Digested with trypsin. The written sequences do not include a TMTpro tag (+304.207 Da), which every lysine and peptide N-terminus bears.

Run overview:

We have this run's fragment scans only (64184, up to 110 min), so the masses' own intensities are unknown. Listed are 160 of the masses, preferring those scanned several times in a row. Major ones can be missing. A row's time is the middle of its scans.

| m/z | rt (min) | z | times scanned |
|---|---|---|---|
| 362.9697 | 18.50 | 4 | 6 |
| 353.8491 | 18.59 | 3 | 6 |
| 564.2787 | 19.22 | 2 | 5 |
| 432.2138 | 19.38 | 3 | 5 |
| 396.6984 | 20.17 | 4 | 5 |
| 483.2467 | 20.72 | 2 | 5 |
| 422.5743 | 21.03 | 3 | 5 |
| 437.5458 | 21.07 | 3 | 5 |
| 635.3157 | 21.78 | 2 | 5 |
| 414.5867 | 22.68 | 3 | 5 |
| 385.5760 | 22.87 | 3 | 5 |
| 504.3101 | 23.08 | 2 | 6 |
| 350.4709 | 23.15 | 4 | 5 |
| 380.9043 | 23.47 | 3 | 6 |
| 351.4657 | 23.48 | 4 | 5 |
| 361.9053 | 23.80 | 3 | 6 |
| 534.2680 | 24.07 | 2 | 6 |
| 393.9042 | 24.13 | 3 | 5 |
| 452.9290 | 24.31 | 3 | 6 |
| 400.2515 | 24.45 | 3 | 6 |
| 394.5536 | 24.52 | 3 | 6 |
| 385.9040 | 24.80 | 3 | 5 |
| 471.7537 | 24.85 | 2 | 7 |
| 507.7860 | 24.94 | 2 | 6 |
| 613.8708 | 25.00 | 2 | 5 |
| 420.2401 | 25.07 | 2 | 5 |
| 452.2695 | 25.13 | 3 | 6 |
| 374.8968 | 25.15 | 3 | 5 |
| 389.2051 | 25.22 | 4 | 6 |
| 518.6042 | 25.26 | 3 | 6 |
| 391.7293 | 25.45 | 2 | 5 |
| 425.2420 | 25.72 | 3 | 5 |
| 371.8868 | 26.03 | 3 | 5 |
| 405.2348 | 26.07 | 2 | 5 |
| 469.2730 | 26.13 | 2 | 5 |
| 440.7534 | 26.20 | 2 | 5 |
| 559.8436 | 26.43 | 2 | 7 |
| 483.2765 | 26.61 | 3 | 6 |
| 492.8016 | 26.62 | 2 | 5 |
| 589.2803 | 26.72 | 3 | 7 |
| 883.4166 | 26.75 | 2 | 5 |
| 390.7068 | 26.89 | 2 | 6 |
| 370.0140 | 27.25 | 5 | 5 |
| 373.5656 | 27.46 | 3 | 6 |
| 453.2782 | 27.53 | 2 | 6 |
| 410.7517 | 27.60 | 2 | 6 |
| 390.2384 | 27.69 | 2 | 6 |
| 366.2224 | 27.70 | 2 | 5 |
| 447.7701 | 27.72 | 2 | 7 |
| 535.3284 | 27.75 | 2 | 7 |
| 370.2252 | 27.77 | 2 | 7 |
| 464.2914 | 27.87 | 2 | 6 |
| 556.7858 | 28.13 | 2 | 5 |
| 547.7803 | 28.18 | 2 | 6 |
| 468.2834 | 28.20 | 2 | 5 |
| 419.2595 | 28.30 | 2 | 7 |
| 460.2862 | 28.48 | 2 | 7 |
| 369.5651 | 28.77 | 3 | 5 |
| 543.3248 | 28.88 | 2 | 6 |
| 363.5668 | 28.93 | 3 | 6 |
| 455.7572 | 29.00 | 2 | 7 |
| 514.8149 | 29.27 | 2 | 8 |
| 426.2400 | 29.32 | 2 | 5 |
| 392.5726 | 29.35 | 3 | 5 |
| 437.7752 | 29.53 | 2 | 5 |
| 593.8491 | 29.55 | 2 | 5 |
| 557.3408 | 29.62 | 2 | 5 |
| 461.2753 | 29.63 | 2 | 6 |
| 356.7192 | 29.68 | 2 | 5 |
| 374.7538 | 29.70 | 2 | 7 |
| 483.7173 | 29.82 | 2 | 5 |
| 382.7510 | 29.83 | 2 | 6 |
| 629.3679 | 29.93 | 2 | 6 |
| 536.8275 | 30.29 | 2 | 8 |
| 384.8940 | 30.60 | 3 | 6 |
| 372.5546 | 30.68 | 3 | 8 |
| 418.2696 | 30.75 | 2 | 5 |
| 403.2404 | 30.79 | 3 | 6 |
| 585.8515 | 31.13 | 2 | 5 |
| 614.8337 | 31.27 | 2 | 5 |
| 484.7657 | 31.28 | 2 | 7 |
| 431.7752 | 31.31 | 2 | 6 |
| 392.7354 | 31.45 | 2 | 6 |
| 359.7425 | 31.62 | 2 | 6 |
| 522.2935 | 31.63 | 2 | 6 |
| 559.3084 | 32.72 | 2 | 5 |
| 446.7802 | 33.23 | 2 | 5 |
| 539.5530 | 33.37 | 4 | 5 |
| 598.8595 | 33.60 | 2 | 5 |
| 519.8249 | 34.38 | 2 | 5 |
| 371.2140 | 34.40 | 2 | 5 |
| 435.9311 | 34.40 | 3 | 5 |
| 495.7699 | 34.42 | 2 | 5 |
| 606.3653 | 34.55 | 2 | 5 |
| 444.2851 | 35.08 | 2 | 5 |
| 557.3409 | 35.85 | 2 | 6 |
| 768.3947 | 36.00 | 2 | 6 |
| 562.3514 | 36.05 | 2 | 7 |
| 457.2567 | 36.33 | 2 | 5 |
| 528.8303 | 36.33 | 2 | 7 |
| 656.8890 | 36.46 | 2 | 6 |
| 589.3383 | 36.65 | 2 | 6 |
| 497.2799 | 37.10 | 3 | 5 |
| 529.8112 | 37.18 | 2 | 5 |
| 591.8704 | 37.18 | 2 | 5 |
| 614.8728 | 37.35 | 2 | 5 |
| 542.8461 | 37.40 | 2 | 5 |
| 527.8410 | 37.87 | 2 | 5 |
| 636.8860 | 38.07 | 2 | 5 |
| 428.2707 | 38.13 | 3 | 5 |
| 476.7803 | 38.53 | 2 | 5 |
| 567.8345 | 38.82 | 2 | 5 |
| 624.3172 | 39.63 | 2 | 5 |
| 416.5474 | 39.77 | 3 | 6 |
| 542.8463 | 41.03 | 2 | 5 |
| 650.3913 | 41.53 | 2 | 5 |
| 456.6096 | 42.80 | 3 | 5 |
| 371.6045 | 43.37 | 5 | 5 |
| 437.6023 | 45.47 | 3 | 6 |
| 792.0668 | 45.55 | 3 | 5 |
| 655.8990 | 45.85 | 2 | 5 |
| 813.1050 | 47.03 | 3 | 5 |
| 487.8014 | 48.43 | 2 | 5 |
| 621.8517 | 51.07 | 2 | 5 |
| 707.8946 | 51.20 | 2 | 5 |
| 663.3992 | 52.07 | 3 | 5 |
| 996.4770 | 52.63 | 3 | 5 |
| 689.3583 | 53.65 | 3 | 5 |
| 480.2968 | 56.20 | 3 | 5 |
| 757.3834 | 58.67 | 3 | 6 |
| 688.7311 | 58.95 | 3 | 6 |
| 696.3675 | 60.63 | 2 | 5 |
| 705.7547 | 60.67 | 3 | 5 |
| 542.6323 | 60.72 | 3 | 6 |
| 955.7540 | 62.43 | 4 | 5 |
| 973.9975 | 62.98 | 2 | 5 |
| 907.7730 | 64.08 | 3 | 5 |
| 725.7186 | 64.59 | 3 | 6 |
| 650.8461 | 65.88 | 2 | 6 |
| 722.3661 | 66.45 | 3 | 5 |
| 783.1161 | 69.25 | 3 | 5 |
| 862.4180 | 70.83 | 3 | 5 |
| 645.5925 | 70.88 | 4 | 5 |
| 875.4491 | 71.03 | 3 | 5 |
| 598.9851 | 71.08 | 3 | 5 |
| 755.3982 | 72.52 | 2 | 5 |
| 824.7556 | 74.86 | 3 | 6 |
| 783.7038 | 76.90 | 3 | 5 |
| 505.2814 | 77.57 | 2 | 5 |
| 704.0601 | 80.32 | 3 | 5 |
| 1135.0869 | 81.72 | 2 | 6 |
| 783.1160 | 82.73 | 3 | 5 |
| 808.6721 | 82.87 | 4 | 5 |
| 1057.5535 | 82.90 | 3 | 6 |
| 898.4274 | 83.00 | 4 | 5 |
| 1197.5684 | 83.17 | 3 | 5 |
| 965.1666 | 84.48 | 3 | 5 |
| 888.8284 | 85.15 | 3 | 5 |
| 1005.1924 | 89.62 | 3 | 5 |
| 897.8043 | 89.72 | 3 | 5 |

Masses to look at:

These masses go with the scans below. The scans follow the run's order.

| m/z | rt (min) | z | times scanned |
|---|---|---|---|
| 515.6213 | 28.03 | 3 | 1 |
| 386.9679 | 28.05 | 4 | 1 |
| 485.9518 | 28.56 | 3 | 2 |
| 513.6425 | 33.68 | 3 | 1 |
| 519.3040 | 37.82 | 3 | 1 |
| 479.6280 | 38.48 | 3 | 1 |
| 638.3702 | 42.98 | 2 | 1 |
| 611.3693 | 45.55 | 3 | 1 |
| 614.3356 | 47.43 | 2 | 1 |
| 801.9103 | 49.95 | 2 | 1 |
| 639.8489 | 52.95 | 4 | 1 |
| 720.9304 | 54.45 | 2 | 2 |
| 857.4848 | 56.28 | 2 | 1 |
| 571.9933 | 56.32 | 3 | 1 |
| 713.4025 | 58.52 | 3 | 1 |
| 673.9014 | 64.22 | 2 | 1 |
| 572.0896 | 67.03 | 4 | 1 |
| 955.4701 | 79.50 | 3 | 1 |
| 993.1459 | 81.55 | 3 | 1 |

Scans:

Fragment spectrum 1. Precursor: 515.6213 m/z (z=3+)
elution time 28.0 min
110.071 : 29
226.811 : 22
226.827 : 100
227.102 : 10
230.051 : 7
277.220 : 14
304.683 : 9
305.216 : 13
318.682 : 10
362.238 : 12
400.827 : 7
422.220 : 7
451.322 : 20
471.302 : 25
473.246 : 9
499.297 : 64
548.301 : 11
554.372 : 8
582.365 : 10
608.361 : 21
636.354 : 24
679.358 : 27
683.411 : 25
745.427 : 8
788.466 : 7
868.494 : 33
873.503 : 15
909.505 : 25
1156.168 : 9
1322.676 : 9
Fragment annotation: imm H 110.07; int PE 227.10; whole tag 305.22; b3^2 318.68; b1 362.24; y1 451.32; a2 471.30; b6-H2O^2 473.25; b2 499.30; y2 582.37; a3 608.36; b3 636.35; y3 683.41; y5 909.51
Suggested sequence: GHHPETMK
Confidence in the match: very high

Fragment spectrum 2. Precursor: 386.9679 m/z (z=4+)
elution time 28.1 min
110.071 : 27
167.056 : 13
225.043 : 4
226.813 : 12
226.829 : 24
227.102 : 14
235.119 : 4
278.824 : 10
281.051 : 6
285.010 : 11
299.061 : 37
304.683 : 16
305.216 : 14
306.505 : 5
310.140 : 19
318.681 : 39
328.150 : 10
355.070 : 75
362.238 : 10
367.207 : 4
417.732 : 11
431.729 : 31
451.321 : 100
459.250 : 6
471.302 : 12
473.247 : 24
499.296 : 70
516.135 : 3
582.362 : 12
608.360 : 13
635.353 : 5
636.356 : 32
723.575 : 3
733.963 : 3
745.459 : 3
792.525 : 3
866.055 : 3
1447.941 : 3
Same neutral mass as scan 1, in a different charge state and at about the same time. The peaks in common include that scan's b1, b2, b3, b3^2, y1 and y2.
Fragment annotation: imm H 110.07; int PE 227.10; int HP 235.12; whole tag 305.22; int PET-H2O 310.14; b3^2 318.68; int PET 328.15; b1 362.24; b4^2 367.21; b5^2 431.73; y1 451.32; a2 471.30; b6-H2O^2 473.25; b2 499.30; y2 582.36; a3 608.36; b3 636.36
Suggested sequence: GHHPETMK
Confidence in the match: very high

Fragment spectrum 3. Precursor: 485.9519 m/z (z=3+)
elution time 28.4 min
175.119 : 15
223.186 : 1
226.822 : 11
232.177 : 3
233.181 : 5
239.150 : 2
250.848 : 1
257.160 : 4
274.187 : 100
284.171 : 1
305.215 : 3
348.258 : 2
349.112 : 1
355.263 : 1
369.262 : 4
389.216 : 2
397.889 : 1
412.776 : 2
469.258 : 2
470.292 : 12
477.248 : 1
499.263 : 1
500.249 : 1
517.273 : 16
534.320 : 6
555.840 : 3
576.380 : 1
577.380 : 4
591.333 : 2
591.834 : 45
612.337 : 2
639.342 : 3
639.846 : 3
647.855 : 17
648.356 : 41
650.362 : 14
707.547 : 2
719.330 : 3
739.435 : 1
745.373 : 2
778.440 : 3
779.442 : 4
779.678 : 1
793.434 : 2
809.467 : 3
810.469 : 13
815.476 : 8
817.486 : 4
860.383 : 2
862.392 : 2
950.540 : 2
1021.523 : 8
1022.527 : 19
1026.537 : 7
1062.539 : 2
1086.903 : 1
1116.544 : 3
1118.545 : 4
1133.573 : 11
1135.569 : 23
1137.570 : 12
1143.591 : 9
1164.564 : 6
Fragment annotation: y1 175.12; y2-NH3 257.16; y2 274.19; whole tag 305.22; b1^2 369.26; y3 389.22; b2^2 412.78; b3^2 470.29; y4-H2O 499.26; y4-NH3 500.25; y4 517.27; b4^2 534.32; b5^2 591.83; y6 719.33
Suggested sequence: KSDQN[Deamidated]VR
Confidence in the match: very high

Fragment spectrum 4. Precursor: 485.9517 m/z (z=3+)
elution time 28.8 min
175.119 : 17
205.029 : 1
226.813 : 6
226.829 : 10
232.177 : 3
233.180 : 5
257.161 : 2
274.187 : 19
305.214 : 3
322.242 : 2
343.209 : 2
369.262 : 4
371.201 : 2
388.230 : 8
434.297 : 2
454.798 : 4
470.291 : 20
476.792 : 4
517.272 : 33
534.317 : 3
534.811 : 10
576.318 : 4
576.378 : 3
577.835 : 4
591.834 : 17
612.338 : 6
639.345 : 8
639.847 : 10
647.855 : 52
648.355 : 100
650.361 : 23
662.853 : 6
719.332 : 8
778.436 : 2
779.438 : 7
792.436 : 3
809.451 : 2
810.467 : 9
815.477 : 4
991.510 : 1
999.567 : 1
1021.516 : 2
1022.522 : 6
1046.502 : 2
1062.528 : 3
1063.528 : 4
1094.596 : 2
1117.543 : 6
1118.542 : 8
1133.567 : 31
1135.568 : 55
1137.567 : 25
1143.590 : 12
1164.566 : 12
The same precursor as scan 3 and at about the same time. A modification may sit on another residue here, which would move the fragments between the two sites. Recurring here: scan 3's b1^2, b3^2, b5^2, y1, y2, y4 and y6.
Fragment annotation: y1 175.12; y2-NH3 257.16; y2 274.19; whole tag 305.21; b1^2 369.26; y3-NH3 371.20; y3 388.23; b3^2 470.29; y4 517.27; b4^2 534.81; b5^2 591.83; y6 719.33
Suggested sequence: KSDQ[Deamidated]NVR
Confidence in the match: very high

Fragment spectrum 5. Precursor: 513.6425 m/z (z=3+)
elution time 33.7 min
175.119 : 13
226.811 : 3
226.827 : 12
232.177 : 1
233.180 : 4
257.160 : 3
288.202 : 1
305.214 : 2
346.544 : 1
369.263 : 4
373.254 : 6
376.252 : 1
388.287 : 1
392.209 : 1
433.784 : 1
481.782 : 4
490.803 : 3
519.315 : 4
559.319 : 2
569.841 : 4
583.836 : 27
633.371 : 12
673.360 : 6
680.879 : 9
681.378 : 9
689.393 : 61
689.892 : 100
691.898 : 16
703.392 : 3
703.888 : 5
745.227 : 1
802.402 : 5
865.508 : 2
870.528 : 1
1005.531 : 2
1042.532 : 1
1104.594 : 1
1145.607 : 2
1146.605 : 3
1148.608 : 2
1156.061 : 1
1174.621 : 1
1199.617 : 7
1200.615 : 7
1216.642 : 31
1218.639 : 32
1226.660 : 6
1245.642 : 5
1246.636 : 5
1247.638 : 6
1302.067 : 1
Fragment annotation: y1 175.12; y2-NH3 257.16; whole tag 305.21; b1^2 369.26; y3 373.25; b2^2 433.78; b3^2 490.80; b4^2 519.32; y5 559.32; b5^2 583.84; b6^2 633.37; y6 673.36; y7 802.40
Suggested sequence: KENGEVVR
Confidence in the match: very high

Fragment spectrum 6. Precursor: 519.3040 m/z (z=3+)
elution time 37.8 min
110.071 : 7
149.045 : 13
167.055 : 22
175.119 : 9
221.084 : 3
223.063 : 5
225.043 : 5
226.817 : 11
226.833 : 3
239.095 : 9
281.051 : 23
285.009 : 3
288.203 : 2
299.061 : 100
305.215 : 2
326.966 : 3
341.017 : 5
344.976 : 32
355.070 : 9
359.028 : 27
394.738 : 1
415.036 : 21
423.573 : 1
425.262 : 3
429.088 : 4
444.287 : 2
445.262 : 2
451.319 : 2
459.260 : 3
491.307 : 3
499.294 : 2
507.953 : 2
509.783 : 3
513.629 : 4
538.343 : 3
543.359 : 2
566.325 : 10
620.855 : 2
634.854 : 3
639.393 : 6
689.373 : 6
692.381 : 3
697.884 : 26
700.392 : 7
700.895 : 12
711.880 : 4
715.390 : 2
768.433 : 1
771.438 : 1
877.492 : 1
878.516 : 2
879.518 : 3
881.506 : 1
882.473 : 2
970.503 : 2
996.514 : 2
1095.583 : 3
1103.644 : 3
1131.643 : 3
Fragment annotation: imm H 110.07; y1 175.12; y2 288.20; whole tag 305.22; b4^2 394.74; y3 425.26; b5^2 459.26; b6^2 509.78; precursor-NH3^3 513.63; y4 538.34; b2-NH3 543.36; b7^2 566.33; b8^2 634.85; y5 639.39; y6 768.43; b4-NH3 771.44; y7 882.47; y8 996.51; y9 1095.58; a7 1103.64; b7 1131.64
Suggested sequence: RVNNETLHLR
Confidence in the match: very high

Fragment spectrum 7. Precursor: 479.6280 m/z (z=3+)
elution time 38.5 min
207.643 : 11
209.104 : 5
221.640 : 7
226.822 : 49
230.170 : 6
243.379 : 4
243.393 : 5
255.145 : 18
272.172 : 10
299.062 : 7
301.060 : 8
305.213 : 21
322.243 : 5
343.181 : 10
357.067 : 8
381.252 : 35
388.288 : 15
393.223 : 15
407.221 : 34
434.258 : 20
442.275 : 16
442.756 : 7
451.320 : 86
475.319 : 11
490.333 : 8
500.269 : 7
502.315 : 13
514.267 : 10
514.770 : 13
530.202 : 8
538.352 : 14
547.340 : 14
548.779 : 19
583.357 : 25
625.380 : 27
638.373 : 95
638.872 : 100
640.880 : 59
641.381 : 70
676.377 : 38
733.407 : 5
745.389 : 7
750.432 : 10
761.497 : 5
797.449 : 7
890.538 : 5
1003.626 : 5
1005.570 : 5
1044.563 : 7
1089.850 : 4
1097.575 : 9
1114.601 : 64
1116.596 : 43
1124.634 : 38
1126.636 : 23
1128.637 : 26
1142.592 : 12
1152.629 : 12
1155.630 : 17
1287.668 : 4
Fragment annotation: y2-NH3 255.15; y2 272.17; whole tag 305.21; y4^2 381.25; b1 434.26; y6^2 502.32; b2 547.34; b5^2 583.36; b4 733.41; y4 761.50; y5 890.54; y6 1003.63
Suggested sequence: EIEGKPR
Confidence in the match: low
Other contenders: ELEGKPR (very low)

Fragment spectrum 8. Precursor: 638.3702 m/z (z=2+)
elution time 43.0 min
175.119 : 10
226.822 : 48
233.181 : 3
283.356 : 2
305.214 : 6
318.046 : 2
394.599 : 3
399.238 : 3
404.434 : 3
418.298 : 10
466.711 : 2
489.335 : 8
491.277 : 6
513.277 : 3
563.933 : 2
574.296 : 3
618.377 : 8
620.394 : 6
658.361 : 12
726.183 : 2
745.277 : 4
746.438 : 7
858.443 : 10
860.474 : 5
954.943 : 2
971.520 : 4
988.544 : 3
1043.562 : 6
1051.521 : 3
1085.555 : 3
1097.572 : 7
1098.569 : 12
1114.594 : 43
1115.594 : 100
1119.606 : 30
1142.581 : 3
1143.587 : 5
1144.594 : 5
Fragment annotation: y1 175.12; whole tag 305.21; y3-NH3 399.24; b1 418.30; b2 489.34; y4-NH3 513.28; b3 618.38; y5 658.36; b4 746.44; y7 858.44; b5 860.47; b6 988.54
Suggested sequence: LAEQNQLR
Confidence in the match: very high

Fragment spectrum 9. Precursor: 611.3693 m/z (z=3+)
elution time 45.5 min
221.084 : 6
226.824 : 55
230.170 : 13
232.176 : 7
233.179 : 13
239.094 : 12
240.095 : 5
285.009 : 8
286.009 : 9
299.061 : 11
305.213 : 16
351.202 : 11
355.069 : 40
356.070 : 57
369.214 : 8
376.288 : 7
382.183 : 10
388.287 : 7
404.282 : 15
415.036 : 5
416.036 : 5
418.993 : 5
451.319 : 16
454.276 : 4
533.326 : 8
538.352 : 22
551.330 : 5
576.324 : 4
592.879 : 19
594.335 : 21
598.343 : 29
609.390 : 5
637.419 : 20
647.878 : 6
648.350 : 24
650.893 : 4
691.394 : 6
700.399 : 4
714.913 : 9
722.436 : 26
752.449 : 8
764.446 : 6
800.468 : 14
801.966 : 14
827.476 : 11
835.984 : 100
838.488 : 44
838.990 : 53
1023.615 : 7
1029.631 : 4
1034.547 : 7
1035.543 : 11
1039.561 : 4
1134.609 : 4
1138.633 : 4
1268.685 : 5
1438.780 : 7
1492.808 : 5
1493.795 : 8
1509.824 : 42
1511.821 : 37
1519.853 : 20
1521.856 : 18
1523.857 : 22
Fragment annotation: whole tag 305.21; a1 376.29; b1 404.28; y1 451.32; b2 533.33; y2 538.35; y5^2 592.88; b5^2 598.34; y3 637.42; b6^2 647.88; b3 648.35; b7^2 691.39; y7^2 714.91; y4 752.45
Suggested sequence: VEDKDVSK
Confidence in the match: very high

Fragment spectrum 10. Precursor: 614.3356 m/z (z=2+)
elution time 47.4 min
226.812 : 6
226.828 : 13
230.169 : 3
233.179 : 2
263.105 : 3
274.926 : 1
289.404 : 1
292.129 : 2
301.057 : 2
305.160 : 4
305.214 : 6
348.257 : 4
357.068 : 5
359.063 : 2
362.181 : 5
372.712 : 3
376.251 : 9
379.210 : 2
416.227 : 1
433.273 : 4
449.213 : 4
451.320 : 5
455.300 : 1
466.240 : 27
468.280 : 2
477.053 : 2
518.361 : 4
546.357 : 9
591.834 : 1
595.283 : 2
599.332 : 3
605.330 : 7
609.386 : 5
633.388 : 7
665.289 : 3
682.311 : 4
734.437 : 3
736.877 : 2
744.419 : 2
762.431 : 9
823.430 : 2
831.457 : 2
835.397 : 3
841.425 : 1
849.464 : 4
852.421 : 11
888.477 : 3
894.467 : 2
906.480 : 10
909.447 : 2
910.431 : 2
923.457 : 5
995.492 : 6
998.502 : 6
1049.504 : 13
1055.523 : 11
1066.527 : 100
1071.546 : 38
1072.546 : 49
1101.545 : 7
Fragment annotation: int SGF 292.13; y2-NH3 305.16; whole tag 305.21; a1 348.26; y3-NH3 362.18; b1 376.25; y3 379.21; b2 433.27; y4-NH3 449.21; y4 466.24; a3 518.36; b3 546.36; y5 595.28; precursor-H2O^2 605.33; b4 633.39; y6-NH3 665.29; y6 682.31; a5 734.44; b5-H2O 744.42; b5 762.43; b6-H2O 831.46; y8-NH3 835.40; b6 849.46; y8 852.42; b7-H2O 888.48; b7 906.48
Suggested sequence: AGISESGFR
Confidence in the match: very high

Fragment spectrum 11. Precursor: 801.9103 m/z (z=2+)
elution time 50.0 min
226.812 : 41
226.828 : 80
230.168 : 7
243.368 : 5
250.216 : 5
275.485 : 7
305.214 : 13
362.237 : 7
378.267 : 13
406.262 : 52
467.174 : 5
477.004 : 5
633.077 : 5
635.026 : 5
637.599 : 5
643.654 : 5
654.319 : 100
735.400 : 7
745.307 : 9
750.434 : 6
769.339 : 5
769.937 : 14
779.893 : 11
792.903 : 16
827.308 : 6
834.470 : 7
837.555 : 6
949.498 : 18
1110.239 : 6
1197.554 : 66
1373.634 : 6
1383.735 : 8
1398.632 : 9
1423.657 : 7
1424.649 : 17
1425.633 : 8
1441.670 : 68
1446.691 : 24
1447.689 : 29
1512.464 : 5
Fragment annotation: whole tag 305.21; a1 378.27; b1 406.26; y6 654.32; b4 735.40; y7 769.34; precursor-H2O^2 792.90; b5 834.47; b6 949.50; y11 1197.55
Suggested sequence: TPTMVDAGTSYR
Confidence in the match: low

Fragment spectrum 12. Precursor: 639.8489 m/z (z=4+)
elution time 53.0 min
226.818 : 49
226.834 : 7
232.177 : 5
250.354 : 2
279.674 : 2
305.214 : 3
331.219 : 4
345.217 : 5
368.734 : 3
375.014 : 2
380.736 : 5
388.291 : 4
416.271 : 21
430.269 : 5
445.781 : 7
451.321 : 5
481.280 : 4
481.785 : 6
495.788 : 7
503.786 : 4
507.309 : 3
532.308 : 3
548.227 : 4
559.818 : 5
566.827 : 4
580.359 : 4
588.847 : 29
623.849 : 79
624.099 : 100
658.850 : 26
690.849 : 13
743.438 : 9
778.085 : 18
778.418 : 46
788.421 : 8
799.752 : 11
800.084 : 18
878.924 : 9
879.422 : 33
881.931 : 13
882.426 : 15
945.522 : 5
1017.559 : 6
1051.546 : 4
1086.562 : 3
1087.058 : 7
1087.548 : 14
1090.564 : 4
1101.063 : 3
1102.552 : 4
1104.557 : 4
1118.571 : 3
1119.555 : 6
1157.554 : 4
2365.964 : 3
Fragment annotation: whole tag 305.21; b3^2 345.22; y3^2 368.73; b4^2 380.74; b5^2 430.27; y1 451.32; y5^2 481.79; b6^2 495.79; y6^2 532.31; b8^2 559.82; y2 580.36; y7^2 588.85; precursor-CH4SO^4 623.85; precursor-CH4SO^4+i 624.10; b10^2 690.85; b4-NH3 743.44; y5-NH3 945.52
Suggested sequence: RVEAVMAGM[Oxidation]DITPEREK
Confidence in the match: high
Other contenders: RVEAVM[Oxidation]AGMDITPEREK (very low)

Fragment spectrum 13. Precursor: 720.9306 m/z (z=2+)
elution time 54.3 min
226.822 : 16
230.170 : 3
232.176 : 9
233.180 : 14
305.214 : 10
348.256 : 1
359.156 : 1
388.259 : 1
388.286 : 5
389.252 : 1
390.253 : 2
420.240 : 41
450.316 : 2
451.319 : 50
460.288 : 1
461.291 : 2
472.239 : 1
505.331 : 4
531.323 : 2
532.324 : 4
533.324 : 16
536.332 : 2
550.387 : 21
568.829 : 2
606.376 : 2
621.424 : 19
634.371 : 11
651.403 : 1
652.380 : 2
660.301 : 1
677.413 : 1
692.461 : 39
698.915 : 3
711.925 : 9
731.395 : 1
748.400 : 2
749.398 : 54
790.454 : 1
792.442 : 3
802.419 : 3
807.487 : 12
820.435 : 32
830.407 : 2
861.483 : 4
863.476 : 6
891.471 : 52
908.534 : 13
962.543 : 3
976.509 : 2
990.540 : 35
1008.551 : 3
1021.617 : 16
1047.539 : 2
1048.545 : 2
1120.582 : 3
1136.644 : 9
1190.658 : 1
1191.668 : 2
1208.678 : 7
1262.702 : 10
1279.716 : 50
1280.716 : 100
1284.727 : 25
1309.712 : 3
Fragment annotation: whole tag 305.21; int TDAA 359.16; b1 420.24; y1 451.32; a2 505.33; b2 533.32; y2 550.39; a3 606.38; y3 621.42; b3 634.37; y4 692.46; precursor-H2O^2 711.93; b4 749.40; y5-NH3 790.45; a5 792.44; b5-H2O 802.42; y5 807.49; b5 820.44; a6 863.48; b6 891.47; y6 908.53; a7 962.54; b7 990.54; y7 1021.62
Suggested sequence: DLTDAAVK
Confidence in the match: very high

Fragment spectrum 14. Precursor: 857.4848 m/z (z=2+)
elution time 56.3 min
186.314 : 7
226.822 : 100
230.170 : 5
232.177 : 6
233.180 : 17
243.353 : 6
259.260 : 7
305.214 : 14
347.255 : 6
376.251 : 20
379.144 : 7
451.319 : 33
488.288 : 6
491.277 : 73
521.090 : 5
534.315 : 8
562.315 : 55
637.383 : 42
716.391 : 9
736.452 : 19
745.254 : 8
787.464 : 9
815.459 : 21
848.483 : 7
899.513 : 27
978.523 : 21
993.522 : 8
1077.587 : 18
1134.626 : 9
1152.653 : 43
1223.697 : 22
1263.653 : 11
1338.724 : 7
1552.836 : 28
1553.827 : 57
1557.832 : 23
Fragment annotation: whole tag 305.21; b1 376.25; y1 451.32; b2 491.28; a3 534.32; b3 562.32; y3 637.38; b5 716.39; y4 736.45; a6 787.46; b6 815.46; precursor-H2O^2 848.48; y5 899.51; b7 978.52; b8 1077.59; y8 1152.65; y9 1223.70; b10 1263.65; y10 1338.72
Suggested sequence: ADAPGVYVGEK
Confidence in the match: very high

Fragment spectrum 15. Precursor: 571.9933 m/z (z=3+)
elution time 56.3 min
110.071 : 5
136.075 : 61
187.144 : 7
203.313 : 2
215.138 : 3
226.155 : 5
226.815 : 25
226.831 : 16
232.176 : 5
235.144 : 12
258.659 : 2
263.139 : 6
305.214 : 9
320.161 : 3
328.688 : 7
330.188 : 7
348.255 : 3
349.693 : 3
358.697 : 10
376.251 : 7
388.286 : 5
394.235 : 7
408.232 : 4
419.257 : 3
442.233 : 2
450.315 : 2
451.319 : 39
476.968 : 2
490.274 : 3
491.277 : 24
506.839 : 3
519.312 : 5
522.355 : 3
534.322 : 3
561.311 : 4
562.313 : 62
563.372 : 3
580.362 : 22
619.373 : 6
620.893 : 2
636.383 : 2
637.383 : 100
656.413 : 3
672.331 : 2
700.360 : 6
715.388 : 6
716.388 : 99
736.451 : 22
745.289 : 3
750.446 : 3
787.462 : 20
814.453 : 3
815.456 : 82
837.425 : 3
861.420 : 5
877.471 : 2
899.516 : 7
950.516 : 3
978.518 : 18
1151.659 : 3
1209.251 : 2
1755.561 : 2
The same neutral mass as scan 14, at another charge and at about the same time. Shared peaks include that scan's b3, b5, b6, b7, y1, y3, y4 and y5.
Fragment annotation: imm Y 136.08; int VY-CO 235.14; int VY 263.14; whole tag 305.21; int GVY 320.16; a1 348.26; b1 376.25; y1 451.32; b2 491.28; a3 534.32; b3 562.31; y2 580.36; y3-H2O 619.37; y3 637.38; b5 716.39; y4 736.45; a6 787.46; b6 815.46; y5 899.52; b7 978.52
Suggested sequence: ADAPGVYVGEK
Confidence in the match: very high

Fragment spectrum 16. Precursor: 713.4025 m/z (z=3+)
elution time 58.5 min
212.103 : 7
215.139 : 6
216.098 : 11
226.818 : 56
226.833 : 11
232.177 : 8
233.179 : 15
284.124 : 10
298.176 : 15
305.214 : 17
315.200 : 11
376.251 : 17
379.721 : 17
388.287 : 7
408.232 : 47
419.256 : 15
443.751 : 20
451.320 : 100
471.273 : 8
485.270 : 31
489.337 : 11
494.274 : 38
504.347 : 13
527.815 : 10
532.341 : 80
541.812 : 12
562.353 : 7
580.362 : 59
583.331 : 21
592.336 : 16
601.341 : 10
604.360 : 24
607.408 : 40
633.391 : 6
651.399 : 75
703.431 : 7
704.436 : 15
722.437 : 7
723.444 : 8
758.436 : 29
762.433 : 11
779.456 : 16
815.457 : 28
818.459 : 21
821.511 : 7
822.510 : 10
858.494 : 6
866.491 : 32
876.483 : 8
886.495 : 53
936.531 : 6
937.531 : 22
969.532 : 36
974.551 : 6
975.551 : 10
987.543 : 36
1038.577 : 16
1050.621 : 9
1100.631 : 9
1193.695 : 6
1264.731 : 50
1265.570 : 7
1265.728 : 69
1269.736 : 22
Fragment annotation: int TL 215.14; int SQ 216.10; int PEG 284.12; whole tag 305.21; b1 419.26; y1 451.32; a2 504.35; b2 532.34; y2-H2O 562.35; y2 580.36; y3-H2O 633.39; y3 651.40; b4 758.44; y4-NH3 762.43; y4 779.46; b5 815.46; a6 858.49; y5 866.49; b6 886.50; y6 937.53; b7-H2O 969.53; b7 987.54; y7 1038.58; b8 1100.63
Suggested sequence: NLPEGATLTASQAEK
Confidence in the match: very high

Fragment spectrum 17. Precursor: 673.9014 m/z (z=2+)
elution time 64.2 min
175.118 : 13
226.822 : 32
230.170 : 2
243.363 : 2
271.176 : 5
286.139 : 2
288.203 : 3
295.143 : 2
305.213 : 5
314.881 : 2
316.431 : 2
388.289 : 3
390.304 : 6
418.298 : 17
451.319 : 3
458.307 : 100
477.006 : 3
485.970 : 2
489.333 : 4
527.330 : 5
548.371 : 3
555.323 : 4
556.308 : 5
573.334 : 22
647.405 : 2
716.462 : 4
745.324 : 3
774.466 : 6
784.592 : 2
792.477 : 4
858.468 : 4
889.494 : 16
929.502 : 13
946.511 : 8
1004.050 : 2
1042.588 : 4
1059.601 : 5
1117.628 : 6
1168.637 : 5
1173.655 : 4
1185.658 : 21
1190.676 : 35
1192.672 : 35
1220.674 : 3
Fragment annotation: y1 175.12; y2-NH3 271.18; int GEV 286.14; y2 288.20; whole tag 305.21; a1 390.30; b1 418.30; y4 458.31; b2 489.33; y5-NH3 556.31; y5 573.33; b5 774.47; y8 858.47; b6 889.49; y9 929.50; b7 946.51; b8 1059.60
Suggested sequence: IAGEVN[Deamidated]GILR
Confidence in the match: very high

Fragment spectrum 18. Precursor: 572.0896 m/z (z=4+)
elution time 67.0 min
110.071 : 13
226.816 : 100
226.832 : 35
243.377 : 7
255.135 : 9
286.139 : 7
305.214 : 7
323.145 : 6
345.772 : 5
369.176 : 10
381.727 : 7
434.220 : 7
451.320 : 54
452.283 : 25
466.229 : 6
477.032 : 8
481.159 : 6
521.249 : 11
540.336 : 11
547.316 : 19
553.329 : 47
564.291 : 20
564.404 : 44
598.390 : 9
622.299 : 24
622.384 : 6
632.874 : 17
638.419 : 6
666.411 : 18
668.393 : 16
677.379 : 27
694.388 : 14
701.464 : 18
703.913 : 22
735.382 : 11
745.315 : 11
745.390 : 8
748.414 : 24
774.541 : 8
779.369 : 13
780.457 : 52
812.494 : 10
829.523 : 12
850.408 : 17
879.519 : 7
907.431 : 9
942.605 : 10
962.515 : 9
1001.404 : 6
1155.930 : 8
Fragment annotation: imm H 110.07; whole tag 305.21; int NAH 323.15; y1 451.32; b1 452.28; y6^2 540.34; b2 553.33; y2 564.40; y8^2 632.87; a3 638.42; b3 666.41; y9^2 668.39; y3 701.46; y10^2 703.91; b4 780.46; y4-NH3 812.49; y4 829.52; b5 879.52; y5 942.61
Suggested sequence: FTINVAANAHLQHIK
Confidence in the match: very high

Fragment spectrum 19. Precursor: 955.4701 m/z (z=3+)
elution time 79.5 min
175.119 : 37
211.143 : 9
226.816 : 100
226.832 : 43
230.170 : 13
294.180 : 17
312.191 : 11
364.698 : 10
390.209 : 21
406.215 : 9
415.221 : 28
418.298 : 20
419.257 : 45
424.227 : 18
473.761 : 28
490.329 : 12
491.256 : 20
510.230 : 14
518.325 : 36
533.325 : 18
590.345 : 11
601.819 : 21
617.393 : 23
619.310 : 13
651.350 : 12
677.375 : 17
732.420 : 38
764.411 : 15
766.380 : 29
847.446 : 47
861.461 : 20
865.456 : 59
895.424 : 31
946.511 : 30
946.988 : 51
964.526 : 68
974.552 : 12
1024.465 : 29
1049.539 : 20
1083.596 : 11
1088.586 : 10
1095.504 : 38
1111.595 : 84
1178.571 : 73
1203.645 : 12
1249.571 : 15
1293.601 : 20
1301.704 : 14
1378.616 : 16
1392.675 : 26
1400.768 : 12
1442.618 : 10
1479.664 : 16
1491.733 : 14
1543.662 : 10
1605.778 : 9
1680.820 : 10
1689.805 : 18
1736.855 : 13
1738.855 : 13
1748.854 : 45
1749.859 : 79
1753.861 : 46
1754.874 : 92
Fragment annotation: y1 175.12; int PIT-H2O 294.18; int PIT 312.19; y3 390.21; b1 418.30; y4 491.26; b2 533.33; b3 590.35; y5 619.31; b4 677.38; b5 764.41; y6 766.38; b6-H2O 847.45; b6 865.46; y7 895.42; b7-H2O 946.51; b7 964.53; y8 1024.47; a8 1083.60; y9 1095.50; b8 1111.60; y11-CH4SO 1249.57; y12-CH4SO 1378.62; y12 1442.62; y13-CH4SO 1479.66; y13 1543.66; y15-CH4SO 1689.81
Suggested sequence: IDGSSTVFPITEAM[Oxidation]AEEFQTSQR
Confidence in the match: very high
Likely interfering peptide: NVVDELNNVVYGDR (2+, m/z 955.50): y4 510.23; b2 518.33; b3 617.39; b4 732.42; b5 861.46; y9 1049.54; b7 1088.59; y10 1178.57; y11 1293.60; b9 1301.70; y12 1392.68; b10 1400.77; y13 1491.73

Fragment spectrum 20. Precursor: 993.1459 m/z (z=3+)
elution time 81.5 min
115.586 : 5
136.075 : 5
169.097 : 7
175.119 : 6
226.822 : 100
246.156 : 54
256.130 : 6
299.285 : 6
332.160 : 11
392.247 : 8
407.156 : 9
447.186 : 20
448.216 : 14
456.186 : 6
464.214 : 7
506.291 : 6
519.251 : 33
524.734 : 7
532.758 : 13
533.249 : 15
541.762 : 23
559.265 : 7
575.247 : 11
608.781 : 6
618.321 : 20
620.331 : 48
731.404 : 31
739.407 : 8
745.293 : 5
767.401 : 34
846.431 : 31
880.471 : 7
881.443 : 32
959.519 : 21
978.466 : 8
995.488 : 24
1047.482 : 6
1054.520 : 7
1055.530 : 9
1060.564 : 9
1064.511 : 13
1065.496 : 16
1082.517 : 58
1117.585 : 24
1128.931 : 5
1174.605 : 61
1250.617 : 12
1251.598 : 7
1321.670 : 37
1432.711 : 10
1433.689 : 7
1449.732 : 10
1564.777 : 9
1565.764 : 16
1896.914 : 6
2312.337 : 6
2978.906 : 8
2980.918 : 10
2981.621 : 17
Fragment annotation: imm Y 136.08; int PA 169.10; y1 175.12; y2 246.16; int SPA 256.13; int PAY 332.16; b1 392.25; int YDQ 407.16; int PAYD 447.19; y4 448.22; b2 506.29; y5 519.25; int PAYDQ 575.25; y6 618.32; b3 620.33; y7 731.40; a4 739.41; b4 767.40; y8 846.43; b5 881.44; y9 959.52; b6-NH3 978.47; b6 995.49; a7 1054.52; a7+i 1055.53; y10 1060.56; b7-H2O 1064.51; b7-NH3 1065.50; b7 1082.52; y11 1117.59; y12 1174.61; b9 1250.62; y13 1321.67; y14-NH3 1432.71; y14 1449.73
Suggested sequence: SNNFNNSPAYDQFGGTLDLVASDAR
Confidence in the match: very high

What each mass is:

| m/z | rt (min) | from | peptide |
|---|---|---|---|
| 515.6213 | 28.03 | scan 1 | GHHPETMK |
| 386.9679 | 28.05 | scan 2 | GHHPETMK |
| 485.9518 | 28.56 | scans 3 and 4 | KSDQN[Deamidated]VR |
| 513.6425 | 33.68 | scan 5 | KENGEVVR |
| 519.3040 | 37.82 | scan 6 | RVNNETLHLR |
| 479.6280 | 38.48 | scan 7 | EIEGKPR (uncertain) |
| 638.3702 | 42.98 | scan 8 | LAEQNQLR |
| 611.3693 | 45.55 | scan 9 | VEDKDVSK |
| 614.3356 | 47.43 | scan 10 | AGISESGFR |
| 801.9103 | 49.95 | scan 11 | TPTMVDAGTSYR (uncertain) |
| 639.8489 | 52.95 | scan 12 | RVEAVMAGM[Oxidation]DITPEREK (site uncertain) |
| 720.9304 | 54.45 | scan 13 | DLTDAAVK |
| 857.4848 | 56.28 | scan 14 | ADAPGVYVGEK |
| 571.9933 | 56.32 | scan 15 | ADAPGVYVGEK |
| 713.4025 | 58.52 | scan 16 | NLPEGATLTASQAEK |
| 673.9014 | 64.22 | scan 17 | IAGEVN[Deamidated]GILR |
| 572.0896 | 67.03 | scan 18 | FTINVAANAHLQHIK |
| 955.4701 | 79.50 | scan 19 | IDGSSTVFPITEAM[Oxidation]AEEFQTSQR |
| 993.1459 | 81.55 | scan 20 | SNNFNNSPAYDQFGGTLDLVASDAR |